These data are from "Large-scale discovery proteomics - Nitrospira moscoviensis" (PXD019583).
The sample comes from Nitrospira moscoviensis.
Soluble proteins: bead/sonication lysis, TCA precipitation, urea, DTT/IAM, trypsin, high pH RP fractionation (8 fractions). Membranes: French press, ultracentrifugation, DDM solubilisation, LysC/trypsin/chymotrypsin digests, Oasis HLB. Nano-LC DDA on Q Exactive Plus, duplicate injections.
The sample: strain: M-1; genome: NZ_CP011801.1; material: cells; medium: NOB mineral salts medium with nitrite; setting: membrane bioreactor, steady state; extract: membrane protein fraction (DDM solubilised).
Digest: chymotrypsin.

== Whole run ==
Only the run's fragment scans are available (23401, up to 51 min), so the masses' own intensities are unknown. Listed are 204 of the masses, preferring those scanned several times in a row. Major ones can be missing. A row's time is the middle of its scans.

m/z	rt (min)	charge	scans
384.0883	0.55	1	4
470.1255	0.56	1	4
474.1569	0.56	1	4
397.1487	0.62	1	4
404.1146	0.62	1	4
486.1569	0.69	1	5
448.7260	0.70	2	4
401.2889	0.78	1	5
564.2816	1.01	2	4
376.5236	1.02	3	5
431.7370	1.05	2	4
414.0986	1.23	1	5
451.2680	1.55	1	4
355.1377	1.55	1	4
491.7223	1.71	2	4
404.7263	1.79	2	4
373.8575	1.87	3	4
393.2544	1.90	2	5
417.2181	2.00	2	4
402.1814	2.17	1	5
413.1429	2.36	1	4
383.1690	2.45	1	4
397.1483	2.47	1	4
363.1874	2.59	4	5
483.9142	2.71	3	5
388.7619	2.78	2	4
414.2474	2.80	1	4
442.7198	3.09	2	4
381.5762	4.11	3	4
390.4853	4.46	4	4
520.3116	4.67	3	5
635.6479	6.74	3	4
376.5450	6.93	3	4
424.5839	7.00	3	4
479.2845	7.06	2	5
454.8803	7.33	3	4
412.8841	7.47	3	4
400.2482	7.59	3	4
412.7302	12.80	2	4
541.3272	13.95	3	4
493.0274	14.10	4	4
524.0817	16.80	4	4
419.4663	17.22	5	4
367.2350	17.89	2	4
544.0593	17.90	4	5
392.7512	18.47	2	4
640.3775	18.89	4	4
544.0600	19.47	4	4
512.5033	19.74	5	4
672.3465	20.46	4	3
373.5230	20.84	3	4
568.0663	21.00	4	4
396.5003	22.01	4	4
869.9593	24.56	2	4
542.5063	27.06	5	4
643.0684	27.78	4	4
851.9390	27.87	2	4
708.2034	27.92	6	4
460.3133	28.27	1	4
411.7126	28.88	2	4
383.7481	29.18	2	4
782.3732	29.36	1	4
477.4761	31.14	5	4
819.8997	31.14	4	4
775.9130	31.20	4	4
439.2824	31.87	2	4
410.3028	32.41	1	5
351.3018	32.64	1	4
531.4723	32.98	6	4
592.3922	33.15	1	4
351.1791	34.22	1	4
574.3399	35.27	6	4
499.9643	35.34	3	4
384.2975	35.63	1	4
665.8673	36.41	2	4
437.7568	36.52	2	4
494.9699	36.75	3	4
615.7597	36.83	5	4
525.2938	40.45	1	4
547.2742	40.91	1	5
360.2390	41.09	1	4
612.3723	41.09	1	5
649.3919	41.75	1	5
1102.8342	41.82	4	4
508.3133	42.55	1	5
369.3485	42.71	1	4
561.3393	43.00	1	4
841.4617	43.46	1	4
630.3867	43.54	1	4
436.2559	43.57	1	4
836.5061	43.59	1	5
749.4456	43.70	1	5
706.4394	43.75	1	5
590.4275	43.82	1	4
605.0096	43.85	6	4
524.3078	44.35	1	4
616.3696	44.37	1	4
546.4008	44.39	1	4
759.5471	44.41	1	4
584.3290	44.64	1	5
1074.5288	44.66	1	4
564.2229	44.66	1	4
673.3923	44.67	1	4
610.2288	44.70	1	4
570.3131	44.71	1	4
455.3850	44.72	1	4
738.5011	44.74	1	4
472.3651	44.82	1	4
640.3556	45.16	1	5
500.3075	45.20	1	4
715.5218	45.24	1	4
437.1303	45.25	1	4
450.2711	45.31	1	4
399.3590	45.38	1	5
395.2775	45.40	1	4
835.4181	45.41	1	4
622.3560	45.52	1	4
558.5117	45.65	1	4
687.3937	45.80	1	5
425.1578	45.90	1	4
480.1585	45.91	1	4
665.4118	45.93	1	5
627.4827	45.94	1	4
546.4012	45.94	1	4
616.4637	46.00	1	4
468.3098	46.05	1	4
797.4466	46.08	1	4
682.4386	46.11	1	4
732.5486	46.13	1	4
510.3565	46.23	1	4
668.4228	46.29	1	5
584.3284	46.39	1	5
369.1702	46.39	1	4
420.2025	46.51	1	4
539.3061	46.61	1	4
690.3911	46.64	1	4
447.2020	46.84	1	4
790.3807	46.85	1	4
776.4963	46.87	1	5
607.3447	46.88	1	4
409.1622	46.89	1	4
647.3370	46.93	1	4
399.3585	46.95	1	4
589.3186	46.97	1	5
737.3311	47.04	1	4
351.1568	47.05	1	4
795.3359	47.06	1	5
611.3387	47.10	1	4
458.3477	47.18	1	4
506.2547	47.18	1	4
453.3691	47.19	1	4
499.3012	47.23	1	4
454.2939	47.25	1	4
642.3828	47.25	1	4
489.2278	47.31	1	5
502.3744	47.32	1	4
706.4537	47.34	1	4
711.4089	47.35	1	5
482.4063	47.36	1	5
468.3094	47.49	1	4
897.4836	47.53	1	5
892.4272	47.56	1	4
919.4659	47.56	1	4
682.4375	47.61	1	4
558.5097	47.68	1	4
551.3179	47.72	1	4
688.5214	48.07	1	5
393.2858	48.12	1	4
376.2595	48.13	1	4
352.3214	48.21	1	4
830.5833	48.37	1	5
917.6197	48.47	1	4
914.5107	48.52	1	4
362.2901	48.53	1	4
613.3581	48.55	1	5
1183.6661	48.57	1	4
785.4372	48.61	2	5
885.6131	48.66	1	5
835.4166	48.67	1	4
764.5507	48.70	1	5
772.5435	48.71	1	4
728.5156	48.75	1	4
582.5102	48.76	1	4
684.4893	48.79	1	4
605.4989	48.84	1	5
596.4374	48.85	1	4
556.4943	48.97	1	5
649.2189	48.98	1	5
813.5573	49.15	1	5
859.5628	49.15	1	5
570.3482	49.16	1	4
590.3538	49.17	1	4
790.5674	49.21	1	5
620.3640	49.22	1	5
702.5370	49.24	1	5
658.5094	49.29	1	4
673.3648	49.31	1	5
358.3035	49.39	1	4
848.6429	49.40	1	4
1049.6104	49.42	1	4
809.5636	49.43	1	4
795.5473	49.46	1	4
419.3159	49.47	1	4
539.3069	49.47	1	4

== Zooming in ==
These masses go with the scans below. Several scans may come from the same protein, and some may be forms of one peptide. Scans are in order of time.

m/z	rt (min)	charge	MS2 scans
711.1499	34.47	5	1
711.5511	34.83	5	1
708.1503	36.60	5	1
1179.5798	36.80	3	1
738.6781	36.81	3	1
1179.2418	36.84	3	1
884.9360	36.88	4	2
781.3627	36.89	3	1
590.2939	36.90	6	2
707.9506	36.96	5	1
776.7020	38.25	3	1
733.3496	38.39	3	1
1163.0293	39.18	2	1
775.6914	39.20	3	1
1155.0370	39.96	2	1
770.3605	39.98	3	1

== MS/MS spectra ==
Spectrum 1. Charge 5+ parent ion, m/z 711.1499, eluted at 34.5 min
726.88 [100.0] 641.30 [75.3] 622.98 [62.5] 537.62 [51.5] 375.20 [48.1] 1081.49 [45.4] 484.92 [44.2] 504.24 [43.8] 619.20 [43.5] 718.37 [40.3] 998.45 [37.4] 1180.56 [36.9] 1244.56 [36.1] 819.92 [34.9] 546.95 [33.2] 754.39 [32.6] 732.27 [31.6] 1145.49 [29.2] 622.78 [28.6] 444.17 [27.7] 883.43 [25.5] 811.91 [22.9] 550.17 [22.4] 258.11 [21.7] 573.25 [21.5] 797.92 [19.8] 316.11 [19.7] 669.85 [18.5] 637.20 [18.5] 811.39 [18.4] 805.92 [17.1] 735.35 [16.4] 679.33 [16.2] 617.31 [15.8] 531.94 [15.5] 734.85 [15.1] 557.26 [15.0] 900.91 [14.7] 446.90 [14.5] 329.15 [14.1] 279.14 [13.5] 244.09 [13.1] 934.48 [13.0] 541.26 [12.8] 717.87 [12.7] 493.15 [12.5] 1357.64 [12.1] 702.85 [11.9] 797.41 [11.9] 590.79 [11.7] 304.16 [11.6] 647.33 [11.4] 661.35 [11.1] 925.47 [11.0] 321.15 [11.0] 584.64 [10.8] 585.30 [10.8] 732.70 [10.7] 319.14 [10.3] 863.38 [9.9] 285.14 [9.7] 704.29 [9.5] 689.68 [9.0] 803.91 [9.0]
Putative peptide: EARGRRDGQALQNWLDAEQIVM[Oxidation]DEIHEARE - 99%
Protein: DUF2934 domain-containing protein (NITMOv2_3827, A0A0K2GGZ9)
Identified fragments:
ion	m/z
int. EQ	258.11
y2	304.16
int. DAE	316.11
y5(2+)	321.15
int. AEQ	329.15
y3	375.20
int. DAEQ	444.17
b12(3+)	446.90
b13(3+)	484.92
y4	504.24
b14(3+)	546.95
y9(2+)	573.25
b15(3+)	584.64
y10-CH4SO(2+)	590.79
y10(2+)	622.78
b16(3+)	622.98
y5	641.30
b12-NH3(2+)	661.35
b12(2+)	669.85
y11(2+)	679.33
b18(3+)	689.68
b13-H2O(2+)	717.87
b13-NH3(2+)	718.37
b13(2+)	726.88
y6	754.39
b14(2+)	819.92
y7	883.43
y15(2+)	900.91
b16-NH3(2+)	925.47
y8	998.45
y9-CH4SO	1081.49
y9	1145.49
y10-CH4SO	1180.56
y10	1244.56
y11	1357.64

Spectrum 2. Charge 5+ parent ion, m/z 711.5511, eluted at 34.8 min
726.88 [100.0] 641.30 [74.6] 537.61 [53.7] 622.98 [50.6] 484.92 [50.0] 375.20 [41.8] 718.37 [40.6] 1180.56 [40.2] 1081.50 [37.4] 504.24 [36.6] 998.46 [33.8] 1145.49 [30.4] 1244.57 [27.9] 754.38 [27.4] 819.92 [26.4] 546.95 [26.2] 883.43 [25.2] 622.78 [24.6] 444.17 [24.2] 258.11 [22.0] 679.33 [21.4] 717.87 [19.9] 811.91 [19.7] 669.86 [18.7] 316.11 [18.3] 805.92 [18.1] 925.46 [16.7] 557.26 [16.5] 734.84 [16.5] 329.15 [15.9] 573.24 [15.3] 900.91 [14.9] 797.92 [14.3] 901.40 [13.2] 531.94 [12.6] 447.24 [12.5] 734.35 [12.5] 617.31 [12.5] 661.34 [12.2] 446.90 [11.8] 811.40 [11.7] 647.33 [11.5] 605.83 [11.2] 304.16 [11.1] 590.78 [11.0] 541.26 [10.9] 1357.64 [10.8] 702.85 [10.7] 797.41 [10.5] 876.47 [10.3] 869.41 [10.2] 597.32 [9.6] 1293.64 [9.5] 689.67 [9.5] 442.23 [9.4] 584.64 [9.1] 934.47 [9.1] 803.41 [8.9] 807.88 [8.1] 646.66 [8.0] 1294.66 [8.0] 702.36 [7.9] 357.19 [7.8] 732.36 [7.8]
Putative peptide: EARGRRDGQALQNWLDAEQIVM[Oxidation]DEIHEARE selected as M+2 - 99%
Protein: DUF2934 domain-containing protein (NITMOv2_3827, A0A0K2GGZ9)
Identified fragments:
ion	m/z
int. EQ	258.11
y2	304.16
int. DAE	316.11
int. AEQ	329.15
b3	357.19
y3	375.20
int. AEQI	442.23
int. DAEQ	444.17
b12(3+)	446.90
b12(3+) iso1	447.24
b13(3+)	484.92
y4	504.24
b14(3+)	546.95
y9(2+)	573.24
b15(3+)	584.64
y10-CH4SO(2+)	590.78
b11-NH3(2+)	597.32
b11(2+)	605.83
y10(2+)	622.78
b16(3+)	622.98
y5	641.30
b17(3+)	646.66
y11-CH4SO(2+)	647.33
b12-NH3(2+)	661.34
b12(2+)	669.86
y11(2+)	679.33
b18(3+)	689.67
b13-H2O(2+)	717.87
b13-NH3(2+)	718.37
b13(2+)	726.88
b19(3+)	732.36
y12-H2O(2+)	734.35
y12-NH3(2+)	734.84
y6	754.38
y13(2+)	807.88
b14-NH3(2+)	811.40
b14(2+)	819.92
y7	883.43
y15(2+)	900.91
b16-NH3(2+)	925.46
y8	998.46
y9-CH4SO	1081.50
y9	1145.49
y10-CH4SO	1180.56
y10	1244.57
y11	1357.64

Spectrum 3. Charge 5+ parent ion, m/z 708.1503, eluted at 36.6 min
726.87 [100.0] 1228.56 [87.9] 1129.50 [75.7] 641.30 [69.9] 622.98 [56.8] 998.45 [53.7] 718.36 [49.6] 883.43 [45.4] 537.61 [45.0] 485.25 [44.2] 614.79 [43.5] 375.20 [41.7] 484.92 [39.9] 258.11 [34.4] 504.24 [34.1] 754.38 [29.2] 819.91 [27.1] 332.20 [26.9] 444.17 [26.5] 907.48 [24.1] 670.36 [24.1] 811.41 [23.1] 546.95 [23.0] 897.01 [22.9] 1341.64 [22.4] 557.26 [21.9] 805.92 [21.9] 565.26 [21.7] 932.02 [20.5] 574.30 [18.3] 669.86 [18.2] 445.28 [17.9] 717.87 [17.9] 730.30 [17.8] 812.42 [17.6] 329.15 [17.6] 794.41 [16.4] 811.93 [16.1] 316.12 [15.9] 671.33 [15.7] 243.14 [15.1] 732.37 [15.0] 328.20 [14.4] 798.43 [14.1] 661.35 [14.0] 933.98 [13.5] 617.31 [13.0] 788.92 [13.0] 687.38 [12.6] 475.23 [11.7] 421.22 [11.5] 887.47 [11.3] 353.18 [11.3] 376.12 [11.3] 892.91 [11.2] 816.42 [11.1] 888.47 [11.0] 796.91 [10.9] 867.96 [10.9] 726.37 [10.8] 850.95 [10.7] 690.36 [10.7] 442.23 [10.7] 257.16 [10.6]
Putative peptide: EARGRRDGQALQNWLDAEQIVMDEIHEARE selected as M+1 - 98%
Protein: DUF2934 domain-containing protein (NITMOv2_3827, A0A0K2GGZ9)
Identified fragments:
ion	m/z
int. EI	243.14
int. EQ	258.11
int. DAE	316.12
int. AEQ	329.15
y3	375.20
int. MDE	376.12
b7(2+)	421.22
b13(3+)	484.92
b13(3+) iso1	485.25
y4	504.24
b14(3+)	546.95
y9(2+)	565.26
y10(2+)	614.79
b16(3+)	622.98
y5	641.30
b12(2+)	669.86
b12(2+) iso1	670.36
y11(2+)	671.33
b13-H2O(2+)	717.87
b13-NH3(2+)	718.36
b13(2+)	726.87
b19(3+)	732.37
y6	754.38
b14-NH3(2+)	811.41
b14(2+)	819.91
y7	883.43
y15(2+)	892.91
b16(2+)	933.98
y8	998.45
y9	1129.50
y10	1228.56
y11	1341.64

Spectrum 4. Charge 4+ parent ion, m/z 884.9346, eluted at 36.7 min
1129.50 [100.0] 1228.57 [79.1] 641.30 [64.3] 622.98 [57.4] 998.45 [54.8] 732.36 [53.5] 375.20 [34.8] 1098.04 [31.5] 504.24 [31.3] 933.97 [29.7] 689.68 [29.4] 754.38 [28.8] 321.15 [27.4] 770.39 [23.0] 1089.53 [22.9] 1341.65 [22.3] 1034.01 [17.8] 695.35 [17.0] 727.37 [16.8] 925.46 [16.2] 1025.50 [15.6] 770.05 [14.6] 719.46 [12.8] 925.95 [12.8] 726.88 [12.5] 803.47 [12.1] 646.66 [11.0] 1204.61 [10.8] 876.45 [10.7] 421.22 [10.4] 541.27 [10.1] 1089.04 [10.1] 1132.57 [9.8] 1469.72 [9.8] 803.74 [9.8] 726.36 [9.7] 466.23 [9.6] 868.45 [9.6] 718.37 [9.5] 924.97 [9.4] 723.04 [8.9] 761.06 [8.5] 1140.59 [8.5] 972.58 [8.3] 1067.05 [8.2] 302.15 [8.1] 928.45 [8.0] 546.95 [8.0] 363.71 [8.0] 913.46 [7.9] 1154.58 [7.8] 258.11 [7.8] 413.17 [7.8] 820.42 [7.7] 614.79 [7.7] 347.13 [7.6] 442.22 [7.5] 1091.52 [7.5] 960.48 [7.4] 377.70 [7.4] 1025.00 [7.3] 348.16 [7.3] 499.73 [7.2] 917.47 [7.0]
Putative peptide: EARGRRDGQALQNWLDAEQIVMDEIHEARE selected as M+1 - 99%
Protein: DUF2934 domain-containing protein (NITMOv2_3827, A0A0K2GGZ9)
Identified fragments:
ion	m/z
int. EQ	258.11
y5(2+)	321.15
b6(2+)	363.71
y3	375.20
y6(2+)	377.70
b7(2+)	421.22
y7(2+)	442.22
y8(2+)	499.73
y4	504.24
b14(3+)	546.95
y10(2+)	614.79
b16(3+)	622.98
y5	641.30
b17(3+)	646.66
b18(3+)	689.68
b13-NH3(2+)	718.37
b13(2+)	726.88
b19(3+)	732.36
y6	754.38
b20(3+)	770.05
b20(3+) iso1	770.39
b15(2+)	876.45
b16-H2O(2+)	924.97
b16-NH3(2+)	925.46
b16(2+)	933.97
b17-H2O(2+)	960.48
y8	998.45
b18-H2O(2+)	1025.00
b18-NH3(2+)	1025.50
b18(2+)	1034.01
b19-H2O(2+)	1089.04
b19-NH3(2+)	1089.53
b19(2+)	1098.04
y9	1129.50
b20(2+)	1154.58
y10	1228.57
y11	1341.65
y12	1469.72

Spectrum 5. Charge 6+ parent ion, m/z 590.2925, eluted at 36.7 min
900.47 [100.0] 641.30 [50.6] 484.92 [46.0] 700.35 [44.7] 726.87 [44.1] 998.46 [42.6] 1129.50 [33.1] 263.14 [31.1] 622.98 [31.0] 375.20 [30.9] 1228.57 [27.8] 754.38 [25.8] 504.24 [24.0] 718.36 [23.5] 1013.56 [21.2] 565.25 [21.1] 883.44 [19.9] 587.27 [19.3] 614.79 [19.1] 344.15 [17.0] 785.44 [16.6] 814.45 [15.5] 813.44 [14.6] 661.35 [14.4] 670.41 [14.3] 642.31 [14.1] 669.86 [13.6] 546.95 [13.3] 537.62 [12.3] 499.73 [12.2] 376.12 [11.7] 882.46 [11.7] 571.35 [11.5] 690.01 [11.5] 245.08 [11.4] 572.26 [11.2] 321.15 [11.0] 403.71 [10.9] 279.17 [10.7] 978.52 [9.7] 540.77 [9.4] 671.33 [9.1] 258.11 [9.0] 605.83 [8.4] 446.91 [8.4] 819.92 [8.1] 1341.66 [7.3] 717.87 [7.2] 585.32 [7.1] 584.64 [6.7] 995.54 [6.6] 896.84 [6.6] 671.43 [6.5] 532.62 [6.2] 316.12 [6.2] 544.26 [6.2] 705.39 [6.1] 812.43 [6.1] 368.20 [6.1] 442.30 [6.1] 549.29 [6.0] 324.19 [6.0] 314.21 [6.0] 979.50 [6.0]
Putative peptide: EARGRRDGQALQNWLDAEQIVMDEIHEARE selected as M+1 - 98%
Protein: DUF2934 domain-containing protein (NITMOv2_3827, A0A0K2GGZ9)
Identified fragments:
ion	m/z
int. DE	245.08
int. EQ	258.11
int. DAE	316.12
y5(2+)	321.15
y3	375.20
int. MDE	376.12
b12(3+)	446.91
b13(3+)	484.92
y8(2+)	499.73
y4	504.24
b10-NH3(2+)	540.77
b14(3+)	546.95
b10(2+)	549.29
y9(2+)	565.25
b15(3+)	584.64
b11(2+)	605.83
y10(2+)	614.79
b16(3+)	622.98
y5	641.30
b12(2+)	669.86
y11(2+)	671.33
b13-H2O(2+)	717.87
b13-NH3(2+)	718.36
b13(2+)	726.87
y6	754.38
b14(2+)	819.92
y7	883.44
y8	998.46
y9	1129.50
y10	1228.57
y11	1341.66

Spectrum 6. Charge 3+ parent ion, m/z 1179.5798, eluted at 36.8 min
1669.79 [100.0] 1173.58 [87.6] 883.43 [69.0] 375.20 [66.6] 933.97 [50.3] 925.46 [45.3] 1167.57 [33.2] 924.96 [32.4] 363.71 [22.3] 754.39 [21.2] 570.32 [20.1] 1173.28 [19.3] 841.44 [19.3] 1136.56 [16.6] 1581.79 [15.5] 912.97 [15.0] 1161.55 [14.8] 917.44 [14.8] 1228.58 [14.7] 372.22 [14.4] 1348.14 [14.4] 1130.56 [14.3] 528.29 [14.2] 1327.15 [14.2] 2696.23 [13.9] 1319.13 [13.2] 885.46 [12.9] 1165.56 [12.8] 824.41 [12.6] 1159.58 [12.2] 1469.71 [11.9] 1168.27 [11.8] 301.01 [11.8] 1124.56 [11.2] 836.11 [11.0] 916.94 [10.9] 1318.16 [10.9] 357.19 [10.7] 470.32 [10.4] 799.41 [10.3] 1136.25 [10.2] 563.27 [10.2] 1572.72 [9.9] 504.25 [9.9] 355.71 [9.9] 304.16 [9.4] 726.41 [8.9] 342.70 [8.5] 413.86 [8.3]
Putative peptide: EARGRRDGQALQNWLDAEQIVMDEIHEARE selected as M+1 - 90%
Protein: DUF2934 domain-containing protein (NITMOv2_3827, A0A0K2GGZ9)
Identified fragments:
ion	m/z
y2	304.16
b3	357.19
b6(2+)	363.71
y3	375.20
y4	504.25
b5	570.32
b6	726.41
y6	754.39
b7-NH3	824.41
b7	841.44
y7	883.43
b16-H2O(2+)	924.96
b16-NH3(2+)	925.46
b16(2+)	933.97
parent-NH3(3+)	1173.58
y10	1228.58
b23-H2O(2+)	1318.16
b23(2+)	1327.15
y23(2+)	1348.14
y12	1469.71
y14	1669.79

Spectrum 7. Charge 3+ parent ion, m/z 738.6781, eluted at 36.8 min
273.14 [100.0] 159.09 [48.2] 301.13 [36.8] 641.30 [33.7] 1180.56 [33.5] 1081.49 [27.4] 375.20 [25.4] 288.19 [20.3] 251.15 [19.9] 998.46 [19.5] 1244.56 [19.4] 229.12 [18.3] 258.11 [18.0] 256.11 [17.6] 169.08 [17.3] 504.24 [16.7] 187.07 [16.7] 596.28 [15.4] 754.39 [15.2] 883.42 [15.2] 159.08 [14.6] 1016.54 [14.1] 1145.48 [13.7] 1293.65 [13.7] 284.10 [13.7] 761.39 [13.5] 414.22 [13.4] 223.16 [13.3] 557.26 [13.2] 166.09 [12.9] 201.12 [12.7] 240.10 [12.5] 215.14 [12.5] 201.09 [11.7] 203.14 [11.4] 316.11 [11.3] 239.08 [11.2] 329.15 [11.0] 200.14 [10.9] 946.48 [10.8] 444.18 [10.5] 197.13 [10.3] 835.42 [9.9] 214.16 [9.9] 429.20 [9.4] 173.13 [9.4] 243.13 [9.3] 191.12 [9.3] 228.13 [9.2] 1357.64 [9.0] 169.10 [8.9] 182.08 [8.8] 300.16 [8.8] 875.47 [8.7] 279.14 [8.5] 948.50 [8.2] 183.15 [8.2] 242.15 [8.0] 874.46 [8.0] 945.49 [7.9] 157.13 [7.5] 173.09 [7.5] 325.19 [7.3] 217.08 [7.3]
Relative to scan 1, this peptide measures about 1337.70 Da lighter. The peaks in common include scan 1's y4, y5, y6, y7, y8, y9, y10 and y11.
Putative peptide: NWLDAEQIVM[Oxidation]DEIHEARE - 99%
Protein: DUF2934 domain-containing protein (NITMOv2_3827, A0A0K2GGZ9)
Identified fragments:
ion	m/z
Imm-W	159.09
a2	273.14
b2-NH3	284.10
int. LDA	300.16
b2	301.13
int. DAE	316.11
int. AEQ	329.15
y3	375.20
b3	414.22
int. DAEQ	444.18
y4	504.24
y5	641.30
y6	754.39
y7	883.42
y8	998.46
y9-CH4SO	1081.49
y9	1145.48
y10-CH4SO	1180.56
y10	1244.56
y11-CH4SO	1293.65
y11	1357.64

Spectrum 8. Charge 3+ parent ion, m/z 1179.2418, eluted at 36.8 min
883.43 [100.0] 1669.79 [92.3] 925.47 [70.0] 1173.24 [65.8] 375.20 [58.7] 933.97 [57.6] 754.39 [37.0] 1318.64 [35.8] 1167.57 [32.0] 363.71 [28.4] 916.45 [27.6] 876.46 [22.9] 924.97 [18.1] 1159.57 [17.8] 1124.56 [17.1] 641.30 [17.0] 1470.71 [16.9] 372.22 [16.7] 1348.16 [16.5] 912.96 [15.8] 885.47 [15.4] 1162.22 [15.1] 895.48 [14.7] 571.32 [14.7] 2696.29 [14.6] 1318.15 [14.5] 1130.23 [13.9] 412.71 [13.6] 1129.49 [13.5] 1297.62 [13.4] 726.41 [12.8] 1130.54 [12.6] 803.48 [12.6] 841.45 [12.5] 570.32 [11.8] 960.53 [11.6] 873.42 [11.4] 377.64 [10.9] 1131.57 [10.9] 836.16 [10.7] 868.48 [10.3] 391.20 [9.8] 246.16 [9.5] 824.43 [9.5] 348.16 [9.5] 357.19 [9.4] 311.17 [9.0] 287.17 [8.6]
Compared with scan 1, this peptide measures about 16.01 Da lighter. Recurring here: scan 1's y3, y5, y6 and y7. Moved by the same mass: scan 1's y9 to 1129.49.
Putative peptide: EARGRRDGQALQNWLDAEQIVMDEIHEARE - 90%
Protein: DUF2934 domain-containing protein (NITMOv2_3827, A0A0K2GGZ9)
Identified fragments:
ion	m/z
b3	357.19
b6(2+)	363.71
y3	375.20
b7-NH3(2+)	412.71
b5	570.32
y5	641.30
b6	726.41
y6	754.39
b7	841.45
b15(2+)	876.46
y7	883.43
b16-H2O(2+)	924.97
b16-NH3(2+)	925.47
b16(2+)	933.97
y9	1129.49
parent-H2O(3+)	1173.24
b23-H2O(2+)	1318.15
b23-NH3(2+)	1318.64
y23(2+)	1348.16
y14	1669.79

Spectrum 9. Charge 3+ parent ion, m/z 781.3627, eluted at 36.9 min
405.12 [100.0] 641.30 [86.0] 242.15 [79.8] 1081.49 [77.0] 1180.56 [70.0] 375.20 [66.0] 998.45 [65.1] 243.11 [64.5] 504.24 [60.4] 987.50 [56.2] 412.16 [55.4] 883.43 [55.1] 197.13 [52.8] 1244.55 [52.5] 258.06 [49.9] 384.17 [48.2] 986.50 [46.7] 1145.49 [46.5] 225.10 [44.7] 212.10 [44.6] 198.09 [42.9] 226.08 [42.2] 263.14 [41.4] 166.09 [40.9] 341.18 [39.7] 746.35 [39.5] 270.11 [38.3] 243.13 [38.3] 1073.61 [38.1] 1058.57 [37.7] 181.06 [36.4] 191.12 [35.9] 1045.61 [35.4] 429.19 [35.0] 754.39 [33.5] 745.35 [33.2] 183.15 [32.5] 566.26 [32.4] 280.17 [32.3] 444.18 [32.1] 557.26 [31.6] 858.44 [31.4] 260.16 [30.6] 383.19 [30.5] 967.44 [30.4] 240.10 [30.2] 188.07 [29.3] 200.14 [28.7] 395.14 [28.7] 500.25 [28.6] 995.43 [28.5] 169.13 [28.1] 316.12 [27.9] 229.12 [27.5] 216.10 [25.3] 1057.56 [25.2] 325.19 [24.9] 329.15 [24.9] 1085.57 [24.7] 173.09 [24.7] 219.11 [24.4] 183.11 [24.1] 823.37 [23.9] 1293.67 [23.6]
Against scan 7, the neutral mass is about 128.05 Da heavier. Shared peaks include that scan's y3, y4, y5, y6, y7, y8, y9 and y10. Moved by the same mass: scan 7's b2 to 429.19 (b3 here).
Putative peptide: QNWLDAEQIVM[Oxidation]DEIHEARE - 99%
Protein: DUF2934 domain-containing protein (NITMOv2_3827, A0A0K2GGZ9)
Identified fragments:
ion	m/z
b2-H2O	225.10
b2-NH3	226.08
b2	243.11
int. DAE	316.12
int. AEQ	329.15
y3	375.20
b3-NH3	412.16
b3	429.19
int. DAEQ	444.18
y4	504.24
y5	641.30
y6	754.39
y7	883.43
b8-H2O	967.44
y8	998.45
b9-NH3	1081.49
y9	1145.49
b10-NH3	1180.56
y10	1244.55

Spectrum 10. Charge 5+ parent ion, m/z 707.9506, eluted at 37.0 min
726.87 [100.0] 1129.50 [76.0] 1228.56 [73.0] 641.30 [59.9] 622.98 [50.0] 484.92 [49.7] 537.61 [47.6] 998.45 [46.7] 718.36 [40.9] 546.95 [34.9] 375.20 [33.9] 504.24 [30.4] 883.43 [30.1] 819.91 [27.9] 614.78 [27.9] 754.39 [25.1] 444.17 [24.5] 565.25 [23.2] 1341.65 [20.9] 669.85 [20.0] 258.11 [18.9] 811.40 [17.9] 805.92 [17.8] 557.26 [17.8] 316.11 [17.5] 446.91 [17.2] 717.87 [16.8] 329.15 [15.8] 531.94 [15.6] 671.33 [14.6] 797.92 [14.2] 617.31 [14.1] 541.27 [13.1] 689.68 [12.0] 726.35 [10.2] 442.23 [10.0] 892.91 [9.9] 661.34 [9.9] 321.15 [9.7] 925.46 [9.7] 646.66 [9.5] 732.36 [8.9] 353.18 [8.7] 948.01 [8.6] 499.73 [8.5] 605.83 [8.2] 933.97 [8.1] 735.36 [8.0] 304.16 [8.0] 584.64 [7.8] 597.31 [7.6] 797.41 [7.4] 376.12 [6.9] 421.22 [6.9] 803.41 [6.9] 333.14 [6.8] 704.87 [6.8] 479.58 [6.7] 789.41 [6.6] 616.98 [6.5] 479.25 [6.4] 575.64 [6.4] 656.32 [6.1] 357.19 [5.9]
Same neutral mass as scan 8, in a different charge state and at about the same time. The peaks in common include scan 8's b3, b16(2+), y3, y5, y6, y7 and y9.
Putative peptide: EARGRRDGQALQNWLDAEQIVMDEIHEARE - 99%
Protein: DUF2934 domain-containing protein (NITMOv2_3827, A0A0K2GGZ9)
Identified fragments:
ion	m/z
int. EQ	258.11
y2	304.16
int. DAE	316.11
y5(2+)	321.15
int. AEQ	329.15
b3	357.19
y3	375.20
int. MDE	376.12
b7(2+)	421.22
int. DAEQ	444.17
b12(3+)	446.91
b13(3+)	484.92
y8(2+)	499.73
y4	504.24
b14(3+)	546.95
y9(2+)	565.25
b15(3+)	584.64
b11-NH3(2+)	597.31
b11(2+)	605.83
y10(2+)	614.78
b16(3+)	622.98
y5	641.30
b17(3+)	646.66
b12-NH3(2+)	661.34
b12(2+)	669.85
y11(2+)	671.33
b18(3+)	689.68
b13-H2O(2+)	717.87
b13-NH3(2+)	718.36
y12-H2O(2+)	726.35
b13(2+)	726.87
b19(3+)	732.36
y12(2+)	735.36
y6	754.39
b14-NH3(2+)	811.40
b14(2+)	819.91
y7	883.43
y15(2+)	892.91
b16-NH3(2+)	925.46
b16(2+)	933.97
y8	998.45
y9	1129.50
y10	1228.56
y11	1341.65

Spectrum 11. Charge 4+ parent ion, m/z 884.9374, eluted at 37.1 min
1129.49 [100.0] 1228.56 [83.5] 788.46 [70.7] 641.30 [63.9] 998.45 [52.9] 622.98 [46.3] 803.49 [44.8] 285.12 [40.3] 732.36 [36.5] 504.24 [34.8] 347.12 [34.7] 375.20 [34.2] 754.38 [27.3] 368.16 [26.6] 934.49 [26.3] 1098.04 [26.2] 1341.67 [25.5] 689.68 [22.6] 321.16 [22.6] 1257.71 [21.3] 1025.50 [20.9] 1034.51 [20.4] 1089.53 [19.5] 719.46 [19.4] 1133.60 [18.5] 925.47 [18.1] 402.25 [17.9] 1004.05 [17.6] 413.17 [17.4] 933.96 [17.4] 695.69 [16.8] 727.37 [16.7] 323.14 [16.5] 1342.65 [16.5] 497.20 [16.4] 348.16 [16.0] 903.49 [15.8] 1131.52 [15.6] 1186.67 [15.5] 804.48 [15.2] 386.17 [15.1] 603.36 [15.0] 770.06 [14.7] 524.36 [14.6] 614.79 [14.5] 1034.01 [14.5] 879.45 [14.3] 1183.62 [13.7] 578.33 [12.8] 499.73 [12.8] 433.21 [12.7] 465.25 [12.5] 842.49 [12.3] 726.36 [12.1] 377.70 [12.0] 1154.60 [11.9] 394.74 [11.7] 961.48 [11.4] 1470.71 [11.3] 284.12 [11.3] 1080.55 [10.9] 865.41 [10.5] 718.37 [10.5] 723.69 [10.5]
Putative peptide: EARGRRDGQALQNWLDAEQIVMDEIHEARE selected as M+1 - 90%
Protein: DUF2934 domain-containing protein (NITMOv2_3827, A0A0K2GGZ9)
Identified fragments:
ion	m/z
y5(2+)	321.16
y3	375.20
y6(2+)	377.70
y7-H2O(2+)	433.21
y8(2+)	499.73
y4	504.24
y10(2+)	614.79
b16(3+)	622.98
y5	641.30
b18(3+)	689.68
b13-NH3(2+)	718.37
y12-H2O(2+)	726.36
b19(3+)	732.36
y6	754.38
b20(3+)	770.06
y7-H2O	865.41
b16-NH3(2+)	925.47
b16(2+)	933.96
y8	998.45
b18-NH3(2+)	1025.50
b18(2+)	1034.01
b18(2+) iso1	1034.51
b19-NH3(2+)	1089.53
b19(2+)	1098.04
y9	1129.49
b20(2+)	1154.60
y10	1228.56
y11	1341.67

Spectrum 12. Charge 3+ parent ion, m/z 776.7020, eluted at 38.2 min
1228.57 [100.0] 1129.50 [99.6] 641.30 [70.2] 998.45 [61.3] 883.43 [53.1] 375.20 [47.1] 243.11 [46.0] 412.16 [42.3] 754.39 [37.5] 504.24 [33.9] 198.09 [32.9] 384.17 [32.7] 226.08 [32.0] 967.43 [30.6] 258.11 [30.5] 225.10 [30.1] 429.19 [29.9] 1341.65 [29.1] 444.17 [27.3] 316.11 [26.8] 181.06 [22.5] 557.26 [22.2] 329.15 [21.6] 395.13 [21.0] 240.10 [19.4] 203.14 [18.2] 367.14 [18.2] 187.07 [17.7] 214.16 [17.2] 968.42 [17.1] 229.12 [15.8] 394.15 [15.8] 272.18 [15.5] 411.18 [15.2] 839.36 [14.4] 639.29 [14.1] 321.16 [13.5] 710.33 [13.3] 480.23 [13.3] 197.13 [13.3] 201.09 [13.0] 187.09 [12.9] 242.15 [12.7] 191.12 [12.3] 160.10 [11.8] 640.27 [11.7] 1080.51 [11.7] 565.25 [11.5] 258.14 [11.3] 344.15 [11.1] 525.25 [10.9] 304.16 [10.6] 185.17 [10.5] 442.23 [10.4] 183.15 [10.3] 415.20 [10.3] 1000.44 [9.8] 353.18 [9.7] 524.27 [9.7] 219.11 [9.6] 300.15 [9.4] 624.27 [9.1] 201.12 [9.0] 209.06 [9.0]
Putative peptide: QNWLDAEQIVMDEIHEARE selected as M+2 - 99%
Protein: DUF2934 domain-containing protein (NITMOv2_3827, A0A0K2GGZ9)
Identified fragments:
ion	m/z
int. DA	187.07
int. AE	201.09
int. LD-CO	201.12
int. QI-CO	214.16
b2-H2O	225.10
b2-NH3	226.08
int. LD	229.12
int. EQ-H2O	240.10
int. QI	242.15
b2	243.11
int. EQ	258.11
int. LDA	300.15
y2	304.16
int. DAE	316.11
y5(2+)	321.16
int. AEQ	329.15
y3	375.20
b3-H2O	411.18
b3-NH3	412.16
int. WLD	415.20
b3	429.19
int. DAEQ	444.17
y4	504.24
b4-H2O	524.27
b4-NH3	525.25
y9(2+)	565.25
b5-H2O	639.29
b5-NH3	640.27
y5	641.30
b6-H2O	710.33
y6	754.39
y7	883.43
b8-H2O	967.43
b8-NH3	968.42
y8	998.45
b9-H2O	1080.51
y9	1129.50
y10	1228.57
y11	1341.65

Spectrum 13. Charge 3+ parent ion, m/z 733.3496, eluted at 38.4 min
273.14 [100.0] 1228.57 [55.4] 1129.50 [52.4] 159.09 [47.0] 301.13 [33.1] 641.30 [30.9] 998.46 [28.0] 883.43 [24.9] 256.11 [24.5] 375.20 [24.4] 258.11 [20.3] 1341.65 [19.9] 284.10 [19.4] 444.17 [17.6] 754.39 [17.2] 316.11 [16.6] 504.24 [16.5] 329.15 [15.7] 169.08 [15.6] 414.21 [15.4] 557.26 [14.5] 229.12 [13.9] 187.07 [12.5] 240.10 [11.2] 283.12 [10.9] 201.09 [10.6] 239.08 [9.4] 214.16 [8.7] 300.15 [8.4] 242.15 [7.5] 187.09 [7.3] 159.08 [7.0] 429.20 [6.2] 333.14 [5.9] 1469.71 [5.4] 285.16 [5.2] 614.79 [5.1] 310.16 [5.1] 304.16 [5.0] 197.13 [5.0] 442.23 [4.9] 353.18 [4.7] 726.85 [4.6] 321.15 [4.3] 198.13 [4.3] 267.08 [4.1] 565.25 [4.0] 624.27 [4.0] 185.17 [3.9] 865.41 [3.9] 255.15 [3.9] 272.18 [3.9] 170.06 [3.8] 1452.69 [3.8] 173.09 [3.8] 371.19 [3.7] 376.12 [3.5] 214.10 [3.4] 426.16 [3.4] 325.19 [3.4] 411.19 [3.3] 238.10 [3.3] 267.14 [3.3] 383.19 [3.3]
Relative to scan 7, this peptide measures about 15.99 Da lighter. The peaks in common include that scan's b2, b3, y3, y4, y5, y6, y7 and y8. Shifted by that mass: that scan's y9 to 1129.50, y10 to 1228.57, y11 to 1341.65.
Putative peptide: NWLDAEQIVMDEIHEARE - 98%
Protein: DUF2934 domain-containing protein (NITMOv2_3827, A0A0K2GGZ9)
Identified fragments:
ion	m/z
int. DA-CO	159.08
Imm-W	159.09
int. AE-CO	173.09
int. DA	187.07
int. AE	201.09
int. QI-CO	214.16
int. LD	229.12
int. EQ-H2O	240.10
int. QI	242.15
int. EQ	258.11
a2	273.14
b2-H2O	283.12
b2-NH3	284.10
int. LDA	300.15
b2	301.13
y2	304.16
int. DAE	316.11
y5(2+)	321.15
int. AEQ	329.15
int. EQI-H2O	353.18
int. EQI	371.19
y3	375.20
int. MDE	376.12
b3	414.21
int. LDAE	429.20
int. AEQI	442.23
int. DAEQ	444.17
y4	504.24
y9(2+)	565.25
y10(2+)	614.79
y5	641.30
y6	754.39
y7-H2O	865.41
y7	883.43
y8	998.46
y9	1129.50
y10	1228.57
y11	1341.65
y12-NH3	1452.69
y12	1469.71

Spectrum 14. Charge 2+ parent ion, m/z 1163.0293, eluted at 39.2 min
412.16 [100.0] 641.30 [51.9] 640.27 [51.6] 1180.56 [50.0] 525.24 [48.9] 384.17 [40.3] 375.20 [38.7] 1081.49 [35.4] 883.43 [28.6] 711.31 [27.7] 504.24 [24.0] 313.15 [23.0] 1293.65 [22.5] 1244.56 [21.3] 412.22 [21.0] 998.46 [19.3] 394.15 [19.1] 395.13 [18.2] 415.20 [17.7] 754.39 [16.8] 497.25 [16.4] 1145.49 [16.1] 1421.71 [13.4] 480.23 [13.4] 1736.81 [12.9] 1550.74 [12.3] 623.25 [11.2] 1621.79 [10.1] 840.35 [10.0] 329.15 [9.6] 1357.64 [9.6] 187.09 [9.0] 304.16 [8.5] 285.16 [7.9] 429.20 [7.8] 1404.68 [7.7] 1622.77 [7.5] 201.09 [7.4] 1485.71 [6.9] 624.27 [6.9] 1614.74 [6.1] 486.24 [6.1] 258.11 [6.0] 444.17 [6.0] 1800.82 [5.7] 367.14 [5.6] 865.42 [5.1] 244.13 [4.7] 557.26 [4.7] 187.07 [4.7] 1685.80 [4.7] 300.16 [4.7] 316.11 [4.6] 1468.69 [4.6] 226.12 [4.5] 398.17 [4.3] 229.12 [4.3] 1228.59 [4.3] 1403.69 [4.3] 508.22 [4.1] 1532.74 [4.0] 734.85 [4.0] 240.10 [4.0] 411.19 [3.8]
Compared with scan 9, this peptide measures about 17.02 Da lighter. The peaks in common include scan 9's y3, y4, y5, y6, y7, y8, y9 and y10. Moved by the same mass: that scan's b3 to 412.16.
Putative peptide: [Gln->pyro-Glu]-QNWLDAEQIVM[Oxidation]DEIHEARE - 99%
Protein: DUF2934 domain-containing protein (NITMOv2_3827, A0A0K2GGZ9)
Identified fragments:
ion	m/z
int. DA	187.07
int. AE	201.09
int. LD	229.12
int. EQ-H2O	240.10
int. EQ	258.11
int. LDA	300.16
y2	304.16
int. DAE	316.11
int. AEQ	329.15
y3	375.20
a3	384.17
b3-H2O	394.15
b3-NH3	395.13
b3	412.16
int. WLD	415.20
int. DAEQ	444.17
y4-H2O	486.24
a4	497.25
y4	504.24
b4-NH3	508.22
b4	525.24
b5-NH3	623.25
y5-NH3	624.27
b5	640.27
y5	641.30
b6	711.31
y12-NH3(2+)	734.85
y6	754.39
b7	840.35
y7-H2O	865.42
y7	883.43
y8	998.46
b9	1081.49
y9	1145.49
b10	1180.56
y10	1244.56
y11-CH4SO	1293.65
y11	1357.64
y12-CH4SO	1421.71
y12-NH3	1468.69
y12	1485.71
y13-CH4SO	1550.74
y13	1614.74
y14-CH4SO	1621.79
y14	1685.80
y15-CH4SO	1736.81
y15	1800.82

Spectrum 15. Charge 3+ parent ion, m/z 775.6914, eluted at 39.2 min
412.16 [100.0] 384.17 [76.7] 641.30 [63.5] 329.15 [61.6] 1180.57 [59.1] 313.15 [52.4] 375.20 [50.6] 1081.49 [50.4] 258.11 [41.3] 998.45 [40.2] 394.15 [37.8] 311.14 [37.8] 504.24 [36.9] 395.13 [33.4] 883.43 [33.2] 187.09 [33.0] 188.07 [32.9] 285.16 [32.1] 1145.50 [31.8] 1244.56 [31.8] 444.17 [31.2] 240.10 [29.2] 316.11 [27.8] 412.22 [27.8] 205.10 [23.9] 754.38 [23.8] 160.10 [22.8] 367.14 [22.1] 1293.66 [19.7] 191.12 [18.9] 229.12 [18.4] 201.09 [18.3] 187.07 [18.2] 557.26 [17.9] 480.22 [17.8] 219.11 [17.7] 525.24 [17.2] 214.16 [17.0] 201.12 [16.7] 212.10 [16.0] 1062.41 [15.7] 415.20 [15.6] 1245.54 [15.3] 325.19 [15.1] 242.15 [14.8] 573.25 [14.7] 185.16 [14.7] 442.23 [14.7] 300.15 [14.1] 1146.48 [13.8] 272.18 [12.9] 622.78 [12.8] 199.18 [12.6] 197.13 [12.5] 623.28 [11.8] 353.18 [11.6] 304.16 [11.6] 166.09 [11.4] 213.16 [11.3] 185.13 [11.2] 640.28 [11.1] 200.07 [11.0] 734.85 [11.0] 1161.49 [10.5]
The same neutral mass as scan 14, in a different charge state and at about the same time. The peaks in common include that scan's y3, y4, y5, y6, y7, y8, y9 and y10.
Putative peptide: [Gln->pyro-Glu]-QNWLDAEQIVM[Oxidation]DEIHEARE - 99%
Protein: DUF2934 domain-containing protein (NITMOv2_3827, A0A0K2GGZ9)
Identified fragments:
ion	m/z
int. IV-CO	185.16
int. DA	187.07
int. AE	201.09
int. LD-CO	201.12
int. IV	213.16
int. QI-CO	214.16
int. LD	229.12
int. EQ-H2O	240.10
int. QI	242.15
int. EQ	258.11
int. LDA	300.15
y2	304.16
int. AEQ-H2O	311.14
int. DAE	316.11
int. AEQ	329.15
y3	375.20
a3	384.17
b3-H2O	394.15
b3-NH3	395.13
b3	412.16
int. WLD	415.20
int. AEQI	442.23
int. DAEQ	444.17
y4	504.24
b4	525.24
y9(2+)	573.25
y10(2+)	622.78
b5	640.28
y5	641.30
y12-NH3(2+)	734.85
y6	754.38
y7	883.43
y8	998.45
b9	1081.49
y9	1145.50
b10	1180.57
y10	1244.56

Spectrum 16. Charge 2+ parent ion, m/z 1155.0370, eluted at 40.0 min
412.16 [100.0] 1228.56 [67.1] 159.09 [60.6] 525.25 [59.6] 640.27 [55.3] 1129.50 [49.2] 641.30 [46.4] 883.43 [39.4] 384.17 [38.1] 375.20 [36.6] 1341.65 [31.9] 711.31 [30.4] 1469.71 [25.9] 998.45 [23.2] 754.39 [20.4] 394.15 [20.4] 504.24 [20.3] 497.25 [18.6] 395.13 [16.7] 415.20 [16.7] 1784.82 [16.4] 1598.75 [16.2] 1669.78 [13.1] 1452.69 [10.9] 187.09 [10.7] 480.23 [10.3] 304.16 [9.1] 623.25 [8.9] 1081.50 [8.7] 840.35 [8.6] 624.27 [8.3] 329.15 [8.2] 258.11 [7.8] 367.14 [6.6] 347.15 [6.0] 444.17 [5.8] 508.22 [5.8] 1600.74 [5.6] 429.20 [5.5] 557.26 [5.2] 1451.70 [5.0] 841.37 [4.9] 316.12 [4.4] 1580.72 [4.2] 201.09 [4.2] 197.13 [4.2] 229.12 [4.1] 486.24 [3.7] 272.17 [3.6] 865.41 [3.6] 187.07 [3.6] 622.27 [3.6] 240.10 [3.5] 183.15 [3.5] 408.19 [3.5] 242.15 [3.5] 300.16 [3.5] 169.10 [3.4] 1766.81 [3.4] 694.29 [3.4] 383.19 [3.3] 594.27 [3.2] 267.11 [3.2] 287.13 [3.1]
Compared with scan 14, the neutral mass is about 15.98 Da lighter. Recurring here: scan 14's b9, y2, y3, y4, y5, y6, y7 and y8. Moved by the same mass: that scan's y9 to 1129.50, y10 to 1228.56, y11 to 1341.65, y12 to 1469.71, y13 to 1598.75.
Putative peptide: [Gln->pyro-Glu]-QNWLDAEQIVMDEIHEARE - 99%
Protein: DUF2934 domain-containing protein (NITMOv2_3827, A0A0K2GGZ9)
Identified fragments:
ion	m/z
Imm-W	159.09
int. DA	187.07
int. AE	201.09
int. LD	229.12
int. EQ-H2O	240.10
int. QI	242.15
int. EQ	258.11
int. HE	267.11
y2-NH3	287.13
int. LDA	300.16
y2	304.16
int. DAE	316.12
int. AEQ	329.15
y3	375.20
a3	384.17
b3-H2O	394.15
b3-NH3	395.13
b3	412.16
int. WLD	415.20
int. LDAE	429.20
int. DAEQ	444.17
y4-H2O	486.24
a4	497.25
y4	504.24
b4-NH3	508.22
b4	525.25
b5-H2O	622.27
b5-NH3	623.25
y5-NH3	624.27
b5	640.27
y5	641.30
b6-NH3	694.29
b6	711.31
y6	754.39
b7	840.35
y7-H2O	865.41
y7	883.43
y8	998.45
b9	1081.50
y9	1129.50
y10	1228.56
y11	1341.65
y12-H2O	1451.70
y12-NH3	1452.69
y12	1469.71
y13	1598.75
y14	1669.78
y15-H2O	1766.81
y15	1784.82

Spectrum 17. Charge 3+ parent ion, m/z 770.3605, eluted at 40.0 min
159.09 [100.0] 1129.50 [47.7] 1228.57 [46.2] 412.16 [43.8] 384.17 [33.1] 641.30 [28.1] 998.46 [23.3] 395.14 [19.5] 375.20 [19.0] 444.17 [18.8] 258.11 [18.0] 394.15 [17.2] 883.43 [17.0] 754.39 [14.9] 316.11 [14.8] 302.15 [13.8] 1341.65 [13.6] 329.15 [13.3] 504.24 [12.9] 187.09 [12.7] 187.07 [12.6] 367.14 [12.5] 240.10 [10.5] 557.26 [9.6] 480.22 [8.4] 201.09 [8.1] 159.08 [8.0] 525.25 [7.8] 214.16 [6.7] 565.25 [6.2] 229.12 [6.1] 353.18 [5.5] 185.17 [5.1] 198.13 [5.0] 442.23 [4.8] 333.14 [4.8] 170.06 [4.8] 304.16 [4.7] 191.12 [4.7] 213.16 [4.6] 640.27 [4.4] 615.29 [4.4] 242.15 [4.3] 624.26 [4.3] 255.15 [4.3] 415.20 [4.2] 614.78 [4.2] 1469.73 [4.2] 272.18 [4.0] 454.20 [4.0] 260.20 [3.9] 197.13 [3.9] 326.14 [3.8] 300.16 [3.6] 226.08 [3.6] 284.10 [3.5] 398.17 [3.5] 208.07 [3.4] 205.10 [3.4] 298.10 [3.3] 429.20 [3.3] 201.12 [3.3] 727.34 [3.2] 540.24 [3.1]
The same neutral mass as scan 16, at another charge and at about the same time. Recurring here: that scan's y4, y5, y6, y7, y8, y9, y10 and y11.
Putative peptide: [Gln->pyro-Glu]-QNWLDAEQIVMDEIHEARE - 99%
Protein: DUF2934 domain-containing protein (NITMOv2_3827, A0A0K2GGZ9)
Identified fragments:
ion	m/z
int. DA-CO	159.08
Imm-W	159.09
int. IV-CO	185.17
int. DA	187.07
int. AE	201.09
int. LD-CO	201.12
b2-H2O	208.07
int. IV	213.16
int. QI-CO	214.16
b2	226.08
int. LD	229.12
int. EQ-H2O	240.10
int. QI	242.15
int. EQ	258.11
int. DAE-H2O	298.10
y2	304.16
int. DAE	316.11
int. AEQ	329.15
y3	375.20
a3	384.17
b3-H2O	394.15
b3-NH3	395.14
b3	412.16
int. WLD	415.20
int. LDAE	429.20
int. AEQI	442.23
int. DAEQ	444.17
y4	504.24
b4	525.25
y9(2+)	565.25
y10(2+)	614.78
b5	640.27
y5	641.30
y6	754.39
y7	883.43
y8	998.46
y9	1129.50
y10	1228.57
y11	1341.65

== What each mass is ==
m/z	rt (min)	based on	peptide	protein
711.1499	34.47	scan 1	EARGRRDGQALQNWLDAEQIVM[Oxidation]DEIHEARE	DUF2934 domain-containing protein (A0A0K2GGZ9)
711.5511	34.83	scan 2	EARGRRDGQALQNWLDAEQIVM[Oxidation]DEIHEARE selected as M+2	DUF2934 domain-containing protein (A0A0K2GGZ9)
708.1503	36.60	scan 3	EARGRRDGQALQNWLDAEQIVMDEIHEARE selected as M+1	DUF2934 domain-containing protein (A0A0K2GGZ9)
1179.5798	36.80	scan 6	EARGRRDGQALQNWLDAEQIVMDEIHEARE selected as M+1	DUF2934 domain-containing protein (A0A0K2GGZ9)
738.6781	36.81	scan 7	NWLDAEQIVM[Oxidation]DEIHEARE	DUF2934 domain-containing protein (A0A0K2GGZ9)
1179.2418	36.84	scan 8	EARGRRDGQALQNWLDAEQIVMDEIHEARE	DUF2934 domain-containing protein (A0A0K2GGZ9)
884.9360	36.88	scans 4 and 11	EARGRRDGQALQNWLDAEQIVMDEIHEARE selected as M+1	DUF2934 domain-containing protein (A0A0K2GGZ9)
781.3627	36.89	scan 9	QNWLDAEQIVM[Oxidation]DEIHEARE	DUF2934 domain-containing protein (A0A0K2GGZ9)
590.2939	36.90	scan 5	EARGRRDGQALQNWLDAEQIVMDEIHEARE selected as M+1	DUF2934 domain-containing protein (A0A0K2GGZ9)
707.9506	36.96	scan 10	EARGRRDGQALQNWLDAEQIVMDEIHEARE	DUF2934 domain-containing protein (A0A0K2GGZ9)
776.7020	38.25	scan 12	QNWLDAEQIVMDEIHEARE selected as M+2	DUF2934 domain-containing protein (A0A0K2GGZ9)
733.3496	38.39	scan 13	NWLDAEQIVMDEIHEARE	DUF2934 domain-containing protein (A0A0K2GGZ9)
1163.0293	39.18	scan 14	[Gln->pyro-Glu]-QNWLDAEQIVM[Oxidation]DEIHEARE	DUF2934 domain-containing protein (A0A0K2GGZ9)
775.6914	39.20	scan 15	[Gln->pyro-Glu]-QNWLDAEQIVM[Oxidation]DEIHEARE	DUF2934 domain-containing protein (A0A0K2GGZ9)
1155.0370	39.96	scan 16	[Gln->pyro-Glu]-QNWLDAEQIVMDEIHEARE	DUF2934 domain-containing protein (A0A0K2GGZ9)
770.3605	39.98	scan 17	[Gln->pyro-Glu]-QNWLDAEQIVMDEIHEARE	DUF2934 domain-containing protein (A0A0K2GGZ9)

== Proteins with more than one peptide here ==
- Scans 1, 2, 3, 4, 5, 6, 7, 8, 9, 10, 11, 12, 13, 14, 15, 16 and 17: 3 peptides of DUF2934 domain-containing protein (NITMOv2_3827, A0A0K2GGZ9). These scans cover residues 41-70 of its 70 residues.